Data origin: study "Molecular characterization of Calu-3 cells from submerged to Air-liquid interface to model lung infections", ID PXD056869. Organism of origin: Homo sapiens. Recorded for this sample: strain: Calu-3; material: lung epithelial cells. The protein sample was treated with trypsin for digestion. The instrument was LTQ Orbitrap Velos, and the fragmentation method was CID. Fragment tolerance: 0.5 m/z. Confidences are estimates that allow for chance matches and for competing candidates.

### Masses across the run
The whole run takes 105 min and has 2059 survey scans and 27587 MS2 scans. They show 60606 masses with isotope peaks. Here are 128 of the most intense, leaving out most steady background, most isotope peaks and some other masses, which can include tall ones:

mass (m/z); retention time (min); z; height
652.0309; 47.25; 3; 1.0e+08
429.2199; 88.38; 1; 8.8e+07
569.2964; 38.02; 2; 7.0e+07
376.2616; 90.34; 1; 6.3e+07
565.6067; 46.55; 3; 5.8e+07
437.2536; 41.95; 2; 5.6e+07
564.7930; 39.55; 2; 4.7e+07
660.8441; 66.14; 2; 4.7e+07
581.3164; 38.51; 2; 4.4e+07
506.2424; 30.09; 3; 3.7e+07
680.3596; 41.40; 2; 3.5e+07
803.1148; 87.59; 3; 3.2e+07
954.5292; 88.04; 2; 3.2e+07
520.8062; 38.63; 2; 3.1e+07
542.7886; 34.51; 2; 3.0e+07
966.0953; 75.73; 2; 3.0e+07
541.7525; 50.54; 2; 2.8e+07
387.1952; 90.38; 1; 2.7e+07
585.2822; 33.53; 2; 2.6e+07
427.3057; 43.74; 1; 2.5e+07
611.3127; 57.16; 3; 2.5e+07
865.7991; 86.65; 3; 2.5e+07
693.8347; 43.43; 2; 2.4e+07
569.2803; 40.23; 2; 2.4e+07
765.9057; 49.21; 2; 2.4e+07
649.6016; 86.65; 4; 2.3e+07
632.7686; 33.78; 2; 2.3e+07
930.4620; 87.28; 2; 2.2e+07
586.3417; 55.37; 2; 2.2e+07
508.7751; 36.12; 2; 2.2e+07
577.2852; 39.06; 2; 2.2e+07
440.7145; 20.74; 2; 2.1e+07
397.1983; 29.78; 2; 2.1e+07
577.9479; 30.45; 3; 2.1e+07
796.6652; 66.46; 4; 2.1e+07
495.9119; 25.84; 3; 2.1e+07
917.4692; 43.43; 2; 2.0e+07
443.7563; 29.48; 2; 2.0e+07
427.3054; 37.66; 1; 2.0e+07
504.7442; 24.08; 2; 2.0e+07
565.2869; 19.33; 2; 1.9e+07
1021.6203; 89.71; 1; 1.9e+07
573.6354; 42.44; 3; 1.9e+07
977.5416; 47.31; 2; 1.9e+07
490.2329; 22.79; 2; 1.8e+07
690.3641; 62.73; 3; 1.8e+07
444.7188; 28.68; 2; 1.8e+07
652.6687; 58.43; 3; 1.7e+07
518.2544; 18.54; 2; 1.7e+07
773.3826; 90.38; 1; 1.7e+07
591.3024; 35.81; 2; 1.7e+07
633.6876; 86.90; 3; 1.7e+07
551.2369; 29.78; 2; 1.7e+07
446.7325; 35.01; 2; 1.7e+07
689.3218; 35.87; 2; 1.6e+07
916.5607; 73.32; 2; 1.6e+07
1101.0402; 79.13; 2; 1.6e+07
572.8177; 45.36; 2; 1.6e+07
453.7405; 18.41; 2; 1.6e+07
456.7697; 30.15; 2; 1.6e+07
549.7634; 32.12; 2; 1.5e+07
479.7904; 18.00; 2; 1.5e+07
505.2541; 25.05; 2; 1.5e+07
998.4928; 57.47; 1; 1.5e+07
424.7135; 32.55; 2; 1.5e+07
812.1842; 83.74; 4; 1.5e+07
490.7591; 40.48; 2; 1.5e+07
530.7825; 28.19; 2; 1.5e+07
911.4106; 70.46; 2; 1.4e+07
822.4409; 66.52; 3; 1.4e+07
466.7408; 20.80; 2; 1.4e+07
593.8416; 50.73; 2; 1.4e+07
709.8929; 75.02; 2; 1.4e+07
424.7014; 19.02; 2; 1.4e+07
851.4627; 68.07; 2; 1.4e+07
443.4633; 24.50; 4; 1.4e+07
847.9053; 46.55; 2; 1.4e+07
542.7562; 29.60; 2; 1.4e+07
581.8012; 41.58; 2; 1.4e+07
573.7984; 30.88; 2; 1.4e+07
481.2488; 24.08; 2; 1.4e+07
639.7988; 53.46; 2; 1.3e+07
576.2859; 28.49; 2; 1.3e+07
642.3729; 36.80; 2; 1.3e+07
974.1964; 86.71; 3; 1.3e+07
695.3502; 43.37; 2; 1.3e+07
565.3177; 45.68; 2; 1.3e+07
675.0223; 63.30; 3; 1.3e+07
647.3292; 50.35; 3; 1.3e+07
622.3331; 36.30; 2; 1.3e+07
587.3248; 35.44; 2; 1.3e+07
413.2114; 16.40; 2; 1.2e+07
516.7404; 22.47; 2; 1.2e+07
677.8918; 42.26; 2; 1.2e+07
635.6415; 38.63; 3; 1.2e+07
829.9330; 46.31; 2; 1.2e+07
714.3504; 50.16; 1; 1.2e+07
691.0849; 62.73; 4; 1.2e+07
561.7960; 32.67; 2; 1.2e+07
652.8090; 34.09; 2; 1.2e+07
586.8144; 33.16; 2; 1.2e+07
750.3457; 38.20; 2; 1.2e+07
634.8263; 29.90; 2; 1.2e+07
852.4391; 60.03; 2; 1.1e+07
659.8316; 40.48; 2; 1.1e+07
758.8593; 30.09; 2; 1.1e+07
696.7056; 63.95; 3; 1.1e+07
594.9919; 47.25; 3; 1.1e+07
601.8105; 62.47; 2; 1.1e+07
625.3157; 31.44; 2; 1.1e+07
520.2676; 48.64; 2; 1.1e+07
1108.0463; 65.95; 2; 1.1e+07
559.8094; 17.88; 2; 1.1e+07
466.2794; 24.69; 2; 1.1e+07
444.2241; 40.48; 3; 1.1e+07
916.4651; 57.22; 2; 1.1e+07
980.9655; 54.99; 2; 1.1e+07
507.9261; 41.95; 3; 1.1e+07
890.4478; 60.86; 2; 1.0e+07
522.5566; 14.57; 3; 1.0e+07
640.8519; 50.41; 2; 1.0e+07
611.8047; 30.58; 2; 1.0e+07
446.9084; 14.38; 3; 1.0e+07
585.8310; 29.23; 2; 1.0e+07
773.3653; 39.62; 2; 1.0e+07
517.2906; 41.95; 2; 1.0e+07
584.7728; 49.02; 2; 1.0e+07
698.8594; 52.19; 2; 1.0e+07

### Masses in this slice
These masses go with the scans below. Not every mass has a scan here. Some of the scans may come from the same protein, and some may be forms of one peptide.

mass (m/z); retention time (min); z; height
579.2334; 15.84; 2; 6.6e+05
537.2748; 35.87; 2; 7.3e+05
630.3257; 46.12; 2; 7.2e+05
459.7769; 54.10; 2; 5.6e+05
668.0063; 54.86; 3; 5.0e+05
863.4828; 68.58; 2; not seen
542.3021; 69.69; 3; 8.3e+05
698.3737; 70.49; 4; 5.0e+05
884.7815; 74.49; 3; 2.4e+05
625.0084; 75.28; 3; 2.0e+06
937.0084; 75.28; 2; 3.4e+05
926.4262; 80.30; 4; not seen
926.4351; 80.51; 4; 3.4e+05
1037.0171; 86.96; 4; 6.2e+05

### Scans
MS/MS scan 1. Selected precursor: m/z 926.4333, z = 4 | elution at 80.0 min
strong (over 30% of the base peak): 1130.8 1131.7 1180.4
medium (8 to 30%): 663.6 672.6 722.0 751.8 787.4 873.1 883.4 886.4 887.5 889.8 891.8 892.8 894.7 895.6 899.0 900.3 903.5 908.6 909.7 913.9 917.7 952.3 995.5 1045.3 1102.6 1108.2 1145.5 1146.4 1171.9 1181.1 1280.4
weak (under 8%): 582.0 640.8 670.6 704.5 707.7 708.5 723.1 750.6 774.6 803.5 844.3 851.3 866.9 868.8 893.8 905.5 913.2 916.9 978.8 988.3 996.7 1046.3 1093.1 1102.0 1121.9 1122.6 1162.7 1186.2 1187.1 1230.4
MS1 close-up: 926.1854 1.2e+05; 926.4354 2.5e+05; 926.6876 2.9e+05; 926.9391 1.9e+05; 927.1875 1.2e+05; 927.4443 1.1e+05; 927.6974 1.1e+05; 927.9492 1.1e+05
Ions assigned: 909.7 = y7, 895.6 = y14 2+, 1045.3 = y16 2+, 1102.6 = y17 2+, 1130.8 = y18 2+, 1180.4 = y19 2+, 886.4 = b7, 1230.4 = b10, 672.6 = b11 2+, 722.0 = b12 2+, 900.3 = b15 2+, 887.5 = b7 isotope
Best candidate: LHLDEDYPC[Carbamidomethyl]SLVGNWNTWYGEQ[Deamidated]DQAVHLWR
Confidence: 30%
Alternative assignments: LHLDEDYPC[Carbamidomethyl]SLVGNWN[Deamidated]TWYGEQDQAVHLWR [25%]; LHLDEDYPC[Carbamidomethyl]SLVGNWNTWYGEQDQAVHLWR picked at isotope +1 [15%]; LHLDEDYPC[Carbamidomethyl]SLVGNWNTWYGEQDQ[Deamidated]AVHLWR [10%]
Protein: Protein NipSnap homolog 1 (NIPSNAP1, Q9BPW8), if the peptide is right

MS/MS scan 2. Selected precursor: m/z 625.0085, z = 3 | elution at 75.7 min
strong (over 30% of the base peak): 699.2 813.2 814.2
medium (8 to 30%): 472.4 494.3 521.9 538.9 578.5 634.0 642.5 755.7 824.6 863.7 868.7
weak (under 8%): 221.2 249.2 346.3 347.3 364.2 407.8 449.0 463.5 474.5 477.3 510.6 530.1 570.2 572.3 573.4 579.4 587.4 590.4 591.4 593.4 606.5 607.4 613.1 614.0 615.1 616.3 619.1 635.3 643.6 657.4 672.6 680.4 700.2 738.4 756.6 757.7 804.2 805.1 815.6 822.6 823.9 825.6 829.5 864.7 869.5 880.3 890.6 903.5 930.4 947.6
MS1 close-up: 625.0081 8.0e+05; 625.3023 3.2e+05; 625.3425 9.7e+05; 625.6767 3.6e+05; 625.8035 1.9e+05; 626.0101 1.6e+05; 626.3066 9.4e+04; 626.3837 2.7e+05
Ions assigned: 472.4 = y7 2+, 521.9 = y8 2+, 578.5 = y9 2+, 642.5 = y10 2+, 699.2 = y11 2+, 755.7 = y12 2+, 813.2 = y13 2+, 863.7 = y14 2+, 249.2 = b2, 364.2 = b3, 477.3 = b4, 590.4 = b5, 221.2 = a2, 591.4 = b5 isotope
Best candidate: FTDLLQLVEFHQLNR
Confidence: 99%
Protein: Growth factor receptor-bound protein 7 (GRB7, Q14451)

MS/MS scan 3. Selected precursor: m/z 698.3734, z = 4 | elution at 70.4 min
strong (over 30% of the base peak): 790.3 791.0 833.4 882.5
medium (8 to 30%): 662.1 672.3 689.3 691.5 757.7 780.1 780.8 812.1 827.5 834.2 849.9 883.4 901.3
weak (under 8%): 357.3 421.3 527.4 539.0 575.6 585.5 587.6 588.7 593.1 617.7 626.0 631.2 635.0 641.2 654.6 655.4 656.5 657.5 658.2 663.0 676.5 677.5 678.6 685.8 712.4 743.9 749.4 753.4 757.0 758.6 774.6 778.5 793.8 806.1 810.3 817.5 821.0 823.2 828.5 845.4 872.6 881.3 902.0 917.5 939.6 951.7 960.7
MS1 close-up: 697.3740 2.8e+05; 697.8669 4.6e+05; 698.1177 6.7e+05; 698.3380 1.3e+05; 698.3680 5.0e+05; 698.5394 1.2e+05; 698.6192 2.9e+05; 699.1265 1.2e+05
Ions assigned: 357.3 = y3, 527.4 = y5, 812.1 = b21 3+
Best candidate: IQFHNVKPEYLDAYNSLTEAVLPK picked at isotope +1
Confidence: 65%
Alternative assignments: IQFHN[Deamidated]VKPEYLDAYNSLTEAVLPK [15%]; IQ[Deamidated]FHNVKPEYLDAYNSLTEAVLPK [10%]
Protein: Protein NipSnap homolog 1 (NIPSNAP1, Q9BPW8)

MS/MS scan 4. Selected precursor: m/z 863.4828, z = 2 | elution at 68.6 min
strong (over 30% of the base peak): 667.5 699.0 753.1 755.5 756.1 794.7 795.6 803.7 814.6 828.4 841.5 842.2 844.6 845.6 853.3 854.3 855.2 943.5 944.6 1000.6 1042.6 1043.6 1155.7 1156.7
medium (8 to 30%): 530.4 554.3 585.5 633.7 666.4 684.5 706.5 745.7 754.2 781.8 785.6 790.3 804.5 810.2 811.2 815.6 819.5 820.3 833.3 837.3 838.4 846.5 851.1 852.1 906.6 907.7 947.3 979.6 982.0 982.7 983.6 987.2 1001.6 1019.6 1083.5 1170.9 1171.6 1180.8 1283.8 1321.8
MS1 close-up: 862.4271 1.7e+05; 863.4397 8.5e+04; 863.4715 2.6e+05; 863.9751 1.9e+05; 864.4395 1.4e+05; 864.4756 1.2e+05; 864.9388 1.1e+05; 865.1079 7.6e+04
Ions assigned: 530.4 = y4, 667.5 = y5, 814.6 = y6, 943.5 = y7, 1042.6 = y8, 1155.7 = y9, 1283.8 = y10, 699.0 = y11 2+, 755.5 = y12 2+, 684.5 = b6, 554.3 = b5-NH3, 666.4 = b6-H2O, 854.3 = parent-H2O 2+, 815.6 = y6 isotope, 944.6 = y7 isotope, 1043.6 = y8 isotope, 1156.7 = y9 isotope
Best candidate: TDLLQLVEFHQLNR
Confidence: 90%
Protein: Growth factor receptor-bound protein 7 (GRB7, Q14451)

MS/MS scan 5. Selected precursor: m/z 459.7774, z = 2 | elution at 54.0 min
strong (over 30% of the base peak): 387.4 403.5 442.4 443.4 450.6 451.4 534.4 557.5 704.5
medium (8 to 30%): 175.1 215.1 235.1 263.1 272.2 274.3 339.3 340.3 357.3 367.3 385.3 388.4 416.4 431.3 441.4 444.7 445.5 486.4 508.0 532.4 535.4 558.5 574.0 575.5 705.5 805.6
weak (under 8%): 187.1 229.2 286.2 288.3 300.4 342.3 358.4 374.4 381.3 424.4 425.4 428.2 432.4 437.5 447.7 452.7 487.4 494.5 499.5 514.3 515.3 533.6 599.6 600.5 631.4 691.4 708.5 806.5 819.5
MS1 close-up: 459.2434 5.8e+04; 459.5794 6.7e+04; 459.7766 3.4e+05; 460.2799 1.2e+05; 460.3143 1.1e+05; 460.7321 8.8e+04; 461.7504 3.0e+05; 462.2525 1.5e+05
Ions assigned: 175.1 = y1, 274.3 = y2, 387.4 = y3, 534.4 = y4, 704.5 = y6, 819.5 = y7, 215.1 = b2, 272.2 = b3, 385.3 = b4, 532.4 = b5, 367.3 = b4-H2O, 514.3 = b5-H2O, 187.1 = a2, 357.3 = a4, 450.6 = parent-H2O 2+, 388.4 = y3 isotope, 535.4 = y4 isotope, 705.5 = y6 isotope
Best candidate: VDGLFLVR
Confidence: 99%
Protein: Growth factor receptor-bound protein 7 (GRB7, Q14451)

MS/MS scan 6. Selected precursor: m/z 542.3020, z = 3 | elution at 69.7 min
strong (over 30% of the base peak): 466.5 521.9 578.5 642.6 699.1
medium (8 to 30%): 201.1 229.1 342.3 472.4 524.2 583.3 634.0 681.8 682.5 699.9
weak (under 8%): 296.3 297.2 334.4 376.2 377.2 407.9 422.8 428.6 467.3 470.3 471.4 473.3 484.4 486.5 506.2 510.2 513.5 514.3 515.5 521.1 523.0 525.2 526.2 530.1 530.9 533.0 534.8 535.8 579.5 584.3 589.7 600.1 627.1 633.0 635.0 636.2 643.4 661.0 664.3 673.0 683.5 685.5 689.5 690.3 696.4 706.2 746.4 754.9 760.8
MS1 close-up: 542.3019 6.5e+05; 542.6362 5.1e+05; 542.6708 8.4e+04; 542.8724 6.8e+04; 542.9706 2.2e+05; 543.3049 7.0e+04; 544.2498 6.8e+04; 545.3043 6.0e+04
Compared with scan 2, the neutral mass is about 248.12 Da lighter. Recurring here: scan 2's y7 2+, y8 2+, y9 2+, y10 2+ and y11 2+. Shifted by that mass: that scan's b4 to 229.1 (b2 here), b5 to 342.3 (b3 here).
Ions assigned: 472.4 = y7 2+, 521.9 = y8 2+, 578.5 = y9 2+, 642.6 = y10 2+, 699.1 = y11 2+, 466.5 = y11 3+, 229.1 = b2, 342.3 = b3, 470.3 = b4, 583.3 = b5, 201.1 = a2, 584.3 = b5 isotope
Best candidate: DLLQLVEFHQLNR
Confidence: 99%
Protein: Growth factor receptor-bound protein 7 (GRB7, Q14451)

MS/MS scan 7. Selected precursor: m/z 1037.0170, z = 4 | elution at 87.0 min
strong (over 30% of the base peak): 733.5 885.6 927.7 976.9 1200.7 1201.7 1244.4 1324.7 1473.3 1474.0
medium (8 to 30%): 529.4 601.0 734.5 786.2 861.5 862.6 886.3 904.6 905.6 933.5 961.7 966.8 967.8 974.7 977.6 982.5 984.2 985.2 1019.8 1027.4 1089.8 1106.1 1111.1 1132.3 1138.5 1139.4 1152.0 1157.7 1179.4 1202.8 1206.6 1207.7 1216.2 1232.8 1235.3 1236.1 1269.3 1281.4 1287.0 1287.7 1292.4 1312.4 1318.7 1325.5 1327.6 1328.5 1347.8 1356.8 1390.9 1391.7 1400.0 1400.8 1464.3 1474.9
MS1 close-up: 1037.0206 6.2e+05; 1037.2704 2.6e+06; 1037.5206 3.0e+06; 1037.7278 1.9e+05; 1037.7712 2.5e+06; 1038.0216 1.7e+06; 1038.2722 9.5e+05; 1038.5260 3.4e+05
Ions assigned: 529.4 = y4, 733.5 = y6, 861.5 = y7, 974.7 = y8, 1200.7 = y10, 601.0 = y10 2+, 1347.8 = y11, 927.7 = b17 2+, 984.2 = b18 2+, 1235.3 = b22 2+, 1292.4 = b23 2+, 1327.6 = b24 2+, 885.6 = b24 3+, 1400.0 = b26 2+, 1473.3 = b27 2+, 1464.3 = b27-H2O 2+, 1324.7 = b36 3+ or y23 2+, 734.5 = y6 isotope, 862.6 = y7 isotope, 1201.7 = y10 isotope
Best candidate: MVSSC[Carbamidomethyl]LDAHTGISHEDLIQNFLNAGSFPEIQGFLQLR
Confidence: 99%
Protein: Growth factor receptor-bound protein 7 (GRB7, Q14451)

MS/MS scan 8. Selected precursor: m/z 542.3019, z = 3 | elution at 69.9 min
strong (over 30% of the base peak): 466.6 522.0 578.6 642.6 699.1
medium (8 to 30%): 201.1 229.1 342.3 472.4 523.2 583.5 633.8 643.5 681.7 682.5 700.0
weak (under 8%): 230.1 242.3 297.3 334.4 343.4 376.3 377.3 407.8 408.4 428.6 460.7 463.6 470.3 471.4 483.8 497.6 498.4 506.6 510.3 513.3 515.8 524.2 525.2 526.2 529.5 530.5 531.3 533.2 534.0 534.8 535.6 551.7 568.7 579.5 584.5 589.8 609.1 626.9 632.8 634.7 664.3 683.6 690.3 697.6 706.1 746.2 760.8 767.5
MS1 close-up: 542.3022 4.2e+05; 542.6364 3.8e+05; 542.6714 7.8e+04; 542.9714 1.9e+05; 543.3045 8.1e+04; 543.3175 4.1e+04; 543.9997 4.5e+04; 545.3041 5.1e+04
The same precursor as scan 6 and at about the same time. Shared peaks include that scan's b4, b5, y7 2+, y8 2+, y9 2+, y10 2+, y11 2+ and y11 3+.
Ions assigned: 407.8 = y6 2+, 472.4 = y7 2+, 522.0 = y8 2+, 578.6 = y9 2+, 642.6 = y10 2+, 699.1 = y11 2+, 466.6 = y11 3+, 229.1 = b2, 342.3 = b3, 470.3 = b4, 583.5 = b5, 201.1 = a2, 471.4 = b4 isotope, 584.5 = b5 isotope
Best candidate: DLLQLVEFHQLNR
Confidence: 99%
Protein: Growth factor receptor-bound protein 7 (GRB7, Q14451)

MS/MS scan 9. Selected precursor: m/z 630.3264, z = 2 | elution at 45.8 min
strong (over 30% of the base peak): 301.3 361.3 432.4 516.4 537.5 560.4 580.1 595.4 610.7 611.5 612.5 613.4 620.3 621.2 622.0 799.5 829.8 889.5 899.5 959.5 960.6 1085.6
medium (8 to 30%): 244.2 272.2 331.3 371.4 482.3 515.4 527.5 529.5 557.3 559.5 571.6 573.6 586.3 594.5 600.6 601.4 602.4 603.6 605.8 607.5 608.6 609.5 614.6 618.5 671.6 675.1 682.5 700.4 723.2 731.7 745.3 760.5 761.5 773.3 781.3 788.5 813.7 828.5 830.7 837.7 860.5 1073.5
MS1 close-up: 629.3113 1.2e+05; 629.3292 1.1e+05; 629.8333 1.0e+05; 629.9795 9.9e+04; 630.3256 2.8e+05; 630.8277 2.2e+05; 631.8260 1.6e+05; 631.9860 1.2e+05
Ions assigned: 361.3 = y2, 432.4 = y3, 560.4 = y4, 760.5 = y6, 889.5 = y7, 1073.5 = y9, 537.5 = y9 2+, 371.4 = b4, 700.4 = b7, 828.5 = b8, 899.5 = b9, 1085.6 = b10, 482.3 = b5-H2O, 682.5 = b7-H2O, 601.4 = a6, 621.2 = parent-H2O 2+, 761.5 = y6 isotope
Best candidate: SVALEEAQAWR
Confidence: 99%
Protein: Growth factor receptor-bound protein 7 (GRB7, Q14451)

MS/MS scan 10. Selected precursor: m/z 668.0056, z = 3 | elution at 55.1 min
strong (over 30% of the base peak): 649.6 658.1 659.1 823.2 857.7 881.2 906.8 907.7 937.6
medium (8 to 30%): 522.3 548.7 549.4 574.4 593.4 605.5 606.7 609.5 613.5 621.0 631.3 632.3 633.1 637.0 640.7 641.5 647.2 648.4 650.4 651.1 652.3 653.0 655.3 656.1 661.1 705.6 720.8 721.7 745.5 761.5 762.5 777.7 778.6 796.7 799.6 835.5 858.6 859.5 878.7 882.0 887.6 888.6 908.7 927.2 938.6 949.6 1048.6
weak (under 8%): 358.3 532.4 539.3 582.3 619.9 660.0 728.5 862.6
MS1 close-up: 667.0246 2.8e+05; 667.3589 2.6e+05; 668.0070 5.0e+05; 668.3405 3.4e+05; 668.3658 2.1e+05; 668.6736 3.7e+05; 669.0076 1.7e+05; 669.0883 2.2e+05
Ions assigned: 358.3 = y3, 745.5 = y6, 949.6 = y8, 705.6 = y12 2+, 799.6 = y14 2+, 881.2 = y15 2+, 937.6 = y16 2+, 593.4 = b5, 823.2 = b14 2+, 728.5 = y6-NH3, 862.6 = b15-H2O 2+
Best candidate: KLYGMPTDFGFC[Carbamidomethyl]VKPNK
Confidence: 99%
Protein: Growth factor receptor-bound protein 7 (GRB7, Q14451)

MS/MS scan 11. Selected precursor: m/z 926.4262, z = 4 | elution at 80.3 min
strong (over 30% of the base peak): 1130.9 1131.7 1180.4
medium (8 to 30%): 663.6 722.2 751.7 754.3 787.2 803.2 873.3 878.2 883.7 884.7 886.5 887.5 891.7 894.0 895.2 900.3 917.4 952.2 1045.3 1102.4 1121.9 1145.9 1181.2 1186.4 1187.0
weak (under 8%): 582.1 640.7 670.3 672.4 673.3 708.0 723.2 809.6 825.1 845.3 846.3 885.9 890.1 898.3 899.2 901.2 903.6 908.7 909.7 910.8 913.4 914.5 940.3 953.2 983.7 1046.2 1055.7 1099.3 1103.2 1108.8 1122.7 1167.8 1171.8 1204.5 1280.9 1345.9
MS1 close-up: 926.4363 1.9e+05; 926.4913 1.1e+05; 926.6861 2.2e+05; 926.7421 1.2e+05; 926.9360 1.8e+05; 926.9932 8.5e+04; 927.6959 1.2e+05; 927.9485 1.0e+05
Ions assigned: 1045.3 = y16 2+, 1102.4 = y17 2+, 1130.9 = y18 2+, 1180.4 = y19 2+, 1280.9 = y21 2+, 886.5 = b7, 722.2 = b12 2+, 900.3 = b15 2+, 887.5 = b7 isotope
Best candidate: LHLDEDYPC[Carbamidomethyl]SLVGNWNTWYGEQ[Deamidated]DQAVHLWR
Confidence: 45%
Alternative assignments: LHLDEDYPC[Carbamidomethyl]SLVGNWNTWYGEQDQ[Deamidated]AVHLWR [30%]; LHLDEDYPC[Carbamidomethyl]SLVGNWN[Deamidated]TWYGEQDQAVHLWR [10%]
Protein: Protein NipSnap homolog 1 (NIPSNAP1, Q9BPW8)

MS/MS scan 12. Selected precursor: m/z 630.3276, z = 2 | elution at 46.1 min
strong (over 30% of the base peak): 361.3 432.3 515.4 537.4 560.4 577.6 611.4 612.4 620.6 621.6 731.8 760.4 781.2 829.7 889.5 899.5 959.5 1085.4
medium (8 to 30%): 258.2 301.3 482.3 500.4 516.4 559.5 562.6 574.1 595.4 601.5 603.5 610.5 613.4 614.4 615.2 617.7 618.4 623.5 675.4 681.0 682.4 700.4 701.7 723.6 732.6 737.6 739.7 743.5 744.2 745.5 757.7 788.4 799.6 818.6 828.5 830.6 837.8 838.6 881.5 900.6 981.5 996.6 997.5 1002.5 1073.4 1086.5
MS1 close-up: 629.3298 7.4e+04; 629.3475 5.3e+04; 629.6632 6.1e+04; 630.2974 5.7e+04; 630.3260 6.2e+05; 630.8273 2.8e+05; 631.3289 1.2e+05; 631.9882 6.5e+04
The same precursor as scan 9 and at about the same time. The peaks in common include that scan's b9, b10, y2, y3, y4, y6, y7 and y9 2+.
Ions assigned: 361.3 = y2, 432.3 = y3, 560.4 = y4, 760.4 = y6, 889.5 = y7, 1002.5 = y8, 537.4 = y9 2+, 258.2 = b3, 500.4 = b5, 700.4 = b7, 828.5 = b8, 899.5 = b9, 1085.4 = b10, 614.4 = y5-NH3, 482.3 = b5-H2O, 682.4 = b7-H2O, 881.5 = b9-H2O, 621.6 = parent-H2O 2+, 900.6 = b9 isotope, 1086.5 = b10 isotope
Best candidate: SVALEEAQAWR
Confidence: 99%
Protein: Growth factor receptor-bound protein 7 (GRB7, Q14451)

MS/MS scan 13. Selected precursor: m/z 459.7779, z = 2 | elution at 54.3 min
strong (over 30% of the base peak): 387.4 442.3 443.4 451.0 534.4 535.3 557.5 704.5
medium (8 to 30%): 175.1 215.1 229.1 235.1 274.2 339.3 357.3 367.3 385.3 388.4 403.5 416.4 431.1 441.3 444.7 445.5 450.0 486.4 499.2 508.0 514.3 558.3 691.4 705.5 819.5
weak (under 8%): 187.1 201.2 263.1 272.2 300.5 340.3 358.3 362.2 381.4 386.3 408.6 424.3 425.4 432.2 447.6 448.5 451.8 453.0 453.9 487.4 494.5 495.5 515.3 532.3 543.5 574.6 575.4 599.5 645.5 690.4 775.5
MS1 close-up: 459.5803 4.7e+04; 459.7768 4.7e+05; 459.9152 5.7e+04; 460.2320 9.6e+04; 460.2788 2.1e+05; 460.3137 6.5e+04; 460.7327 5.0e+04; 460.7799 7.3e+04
The same precursor as scan 5 and at about the same time. Shared peaks include scan 5's b4, b5, y1, y2, y3, y4, y6 and y7.
Ions assigned: 175.1 = y1, 274.2 = y2, 387.4 = y3, 534.4 = y4, 704.5 = y6, 819.5 = y7, 215.1 = b2, 272.2 = b3, 385.3 = b4, 532.3 = b5, 645.5 = b6, 367.3 = b4-H2O, 514.3 = b5-H2O, 187.1 = a2, 357.3 = a4, 451.0 = parent-H2O 2+, 386.3 = b4 isotope, 515.3 = b5-H2O isotope, 535.3 = y4 isotope, 705.5 = y6 isotope
Best candidate: VDGLFLVR
Confidence: 99%
Protein: Growth factor receptor-bound protein 7 (GRB7, Q14451)

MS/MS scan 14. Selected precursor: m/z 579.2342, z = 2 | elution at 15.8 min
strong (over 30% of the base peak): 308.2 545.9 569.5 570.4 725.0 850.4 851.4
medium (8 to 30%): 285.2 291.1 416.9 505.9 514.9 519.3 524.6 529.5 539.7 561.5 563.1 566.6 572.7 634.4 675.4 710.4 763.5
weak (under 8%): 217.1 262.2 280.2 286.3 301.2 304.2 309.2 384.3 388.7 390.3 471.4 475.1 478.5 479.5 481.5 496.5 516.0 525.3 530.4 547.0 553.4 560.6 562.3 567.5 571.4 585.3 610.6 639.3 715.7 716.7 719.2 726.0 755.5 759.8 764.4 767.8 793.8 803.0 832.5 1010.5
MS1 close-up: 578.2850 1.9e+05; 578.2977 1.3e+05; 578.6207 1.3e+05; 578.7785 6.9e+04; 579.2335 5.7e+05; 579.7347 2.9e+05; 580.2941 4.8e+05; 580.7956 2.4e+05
Ions assigned: 262.2 = y2, 390.3 = y3, 519.3 = y4, 634.4 = y5, 763.5 = y6, 850.4 = y7, 1010.5 = y8, 505.9 = y8 2+, 308.2 = b2, 639.3 = b5, 832.5 = y7-H2O, 416.9 = y7-H2O 2+, 291.1 = b2-NH3, 280.2 = a2, 764.4 = y6 isotope, 851.4 = y7 isotope
Best candidate: FC[Carbamidomethyl]SEDEQSR
Confidence: 99%
Protein: Growth factor receptor-bound protein 7 (GRB7, Q14451)

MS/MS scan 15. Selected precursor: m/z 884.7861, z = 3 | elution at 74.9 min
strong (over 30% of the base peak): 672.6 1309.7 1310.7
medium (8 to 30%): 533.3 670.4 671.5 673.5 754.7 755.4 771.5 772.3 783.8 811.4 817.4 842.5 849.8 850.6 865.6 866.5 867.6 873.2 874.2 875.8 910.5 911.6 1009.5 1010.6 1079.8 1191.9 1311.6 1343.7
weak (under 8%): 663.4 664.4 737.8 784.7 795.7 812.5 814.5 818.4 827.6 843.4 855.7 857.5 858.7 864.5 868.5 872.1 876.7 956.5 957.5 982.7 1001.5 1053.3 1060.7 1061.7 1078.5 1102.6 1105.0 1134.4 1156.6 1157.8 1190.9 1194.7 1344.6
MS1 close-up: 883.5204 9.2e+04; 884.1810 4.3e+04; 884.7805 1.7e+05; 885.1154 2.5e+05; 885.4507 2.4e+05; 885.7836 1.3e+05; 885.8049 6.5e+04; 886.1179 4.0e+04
Ions assigned: 533.3 = y4, 670.4 = y5, 817.4 = y6, 1102.6 = y9, 1343.7 = y12, 672.6 = y12 2+, 872.1 = y16 2+, 783.8 = y21 3+, 664.4 = b5, 811.4 = b6, 910.5 = b7, 1009.5 = b8, 1194.7 = b10, 1309.7 = b11, 1060.7 = b19 2+, 671.5 = y5 isotope, 818.4 = y6 isotope, 911.6 = b7 isotope, 1310.7 = b11 isotope, 1344.6 = y12 isotope
Best candidate: RFFVNFVVGQDPGSDVAFHFNPR
Confidence: 99%
Protein: Galectin-4 (LGALS4, P56470)

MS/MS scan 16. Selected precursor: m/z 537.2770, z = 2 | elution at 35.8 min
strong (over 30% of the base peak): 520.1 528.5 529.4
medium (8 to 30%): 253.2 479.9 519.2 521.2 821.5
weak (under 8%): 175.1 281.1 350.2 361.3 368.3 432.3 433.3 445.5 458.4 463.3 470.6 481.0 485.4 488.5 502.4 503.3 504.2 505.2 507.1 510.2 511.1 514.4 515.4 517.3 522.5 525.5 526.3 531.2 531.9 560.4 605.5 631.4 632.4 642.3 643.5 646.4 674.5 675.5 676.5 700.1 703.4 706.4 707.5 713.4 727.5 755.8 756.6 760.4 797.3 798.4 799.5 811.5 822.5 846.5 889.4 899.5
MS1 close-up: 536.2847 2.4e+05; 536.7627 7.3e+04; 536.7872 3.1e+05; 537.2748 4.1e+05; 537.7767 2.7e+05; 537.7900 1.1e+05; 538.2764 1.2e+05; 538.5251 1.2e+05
Against scan 9, the neutral mass is about 186.10 Da lighter. The peaks in common include that scan's y2, y3, y4, y6 and y7. Shifted by that mass: that scan's b7 to 514.4 (b5 here), b8 to 642.3 (b6 here), b9 to 713.4 (b7 here), b10 to 899.5 (b8 here).
Ions assigned: 175.1 = y1, 361.3 = y2, 432.3 = y3, 560.4 = y4, 631.4 = y5, 760.4 = y6, 889.4 = y7, 514.4 = b5, 642.3 = b6, 713.4 = b7, 899.5 = b8, 528.5 = parent-H2O 2+
Best candidate: ALEEAQAWR
Confidence: 90%
Protein: Growth factor receptor-bound protein 7 (GRB7, Q14451)

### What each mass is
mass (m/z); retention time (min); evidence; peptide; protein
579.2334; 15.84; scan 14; FC[Carbamidomethyl]SEDEQSR; GRB7
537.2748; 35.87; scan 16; ALEEAQAWR; GRB7
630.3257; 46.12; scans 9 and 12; SVALEEAQAWR; GRB7
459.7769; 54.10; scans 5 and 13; VDGLFLVR; GRB7
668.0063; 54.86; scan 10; KLYGMPTDFGFC[Carbamidomethyl]VKPNK; GRB7
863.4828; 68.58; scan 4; TDLLQLVEFHQLNR; GRB7
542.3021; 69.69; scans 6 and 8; DLLQLVEFHQLNR; GRB7
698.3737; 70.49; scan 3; IQFHNVKPEYLDAYNSLTEAVLPK picked at isotope +1 (modification uncertain); NIPSNAP1
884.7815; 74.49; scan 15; RFFVNFVVGQDPGSDVAFHFNPR; LGALS4
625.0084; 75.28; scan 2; FTDLLQLVEFHQLNR; GRB7
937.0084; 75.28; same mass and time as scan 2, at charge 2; FTDLLQLVEFHQLNR; GRB7
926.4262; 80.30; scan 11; LHLDEDYPC[Carbamidomethyl]SLVGNWNTWYGEQ[Deamidated]DQAVHLWR (site uncertain); NIPSNAP1
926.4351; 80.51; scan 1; LHLDEDYPC[Carbamidomethyl]SLVGNWNTWYGEQ[Deamidated]DQAVHLWR (only a guess); NIPSNAP1, if the peptide is right
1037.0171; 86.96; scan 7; MVSSC[Carbamidomethyl]LDAHTGISHEDLIQNFLNAGSFPEIQGFLQLR; GRB7

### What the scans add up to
- Scans 2, 4, 5, 6, 7, 8, 9, 10, 12, 13, 14 and 16: 9 peptides of Growth factor receptor-bound protein 7 (GRB7, Q14451). These scans cover residues 203-239, 291-307, 318-326, 393-403, 451-458 and 502-516 of its 532 residues.
- Scans 3 and 11: 2 peptides of Protein NipSnap homolog 1 (NIPSNAP1, Q9BPW8). These scans cover residues 74-127 of its 284 residues. Scan 1 may belong here too.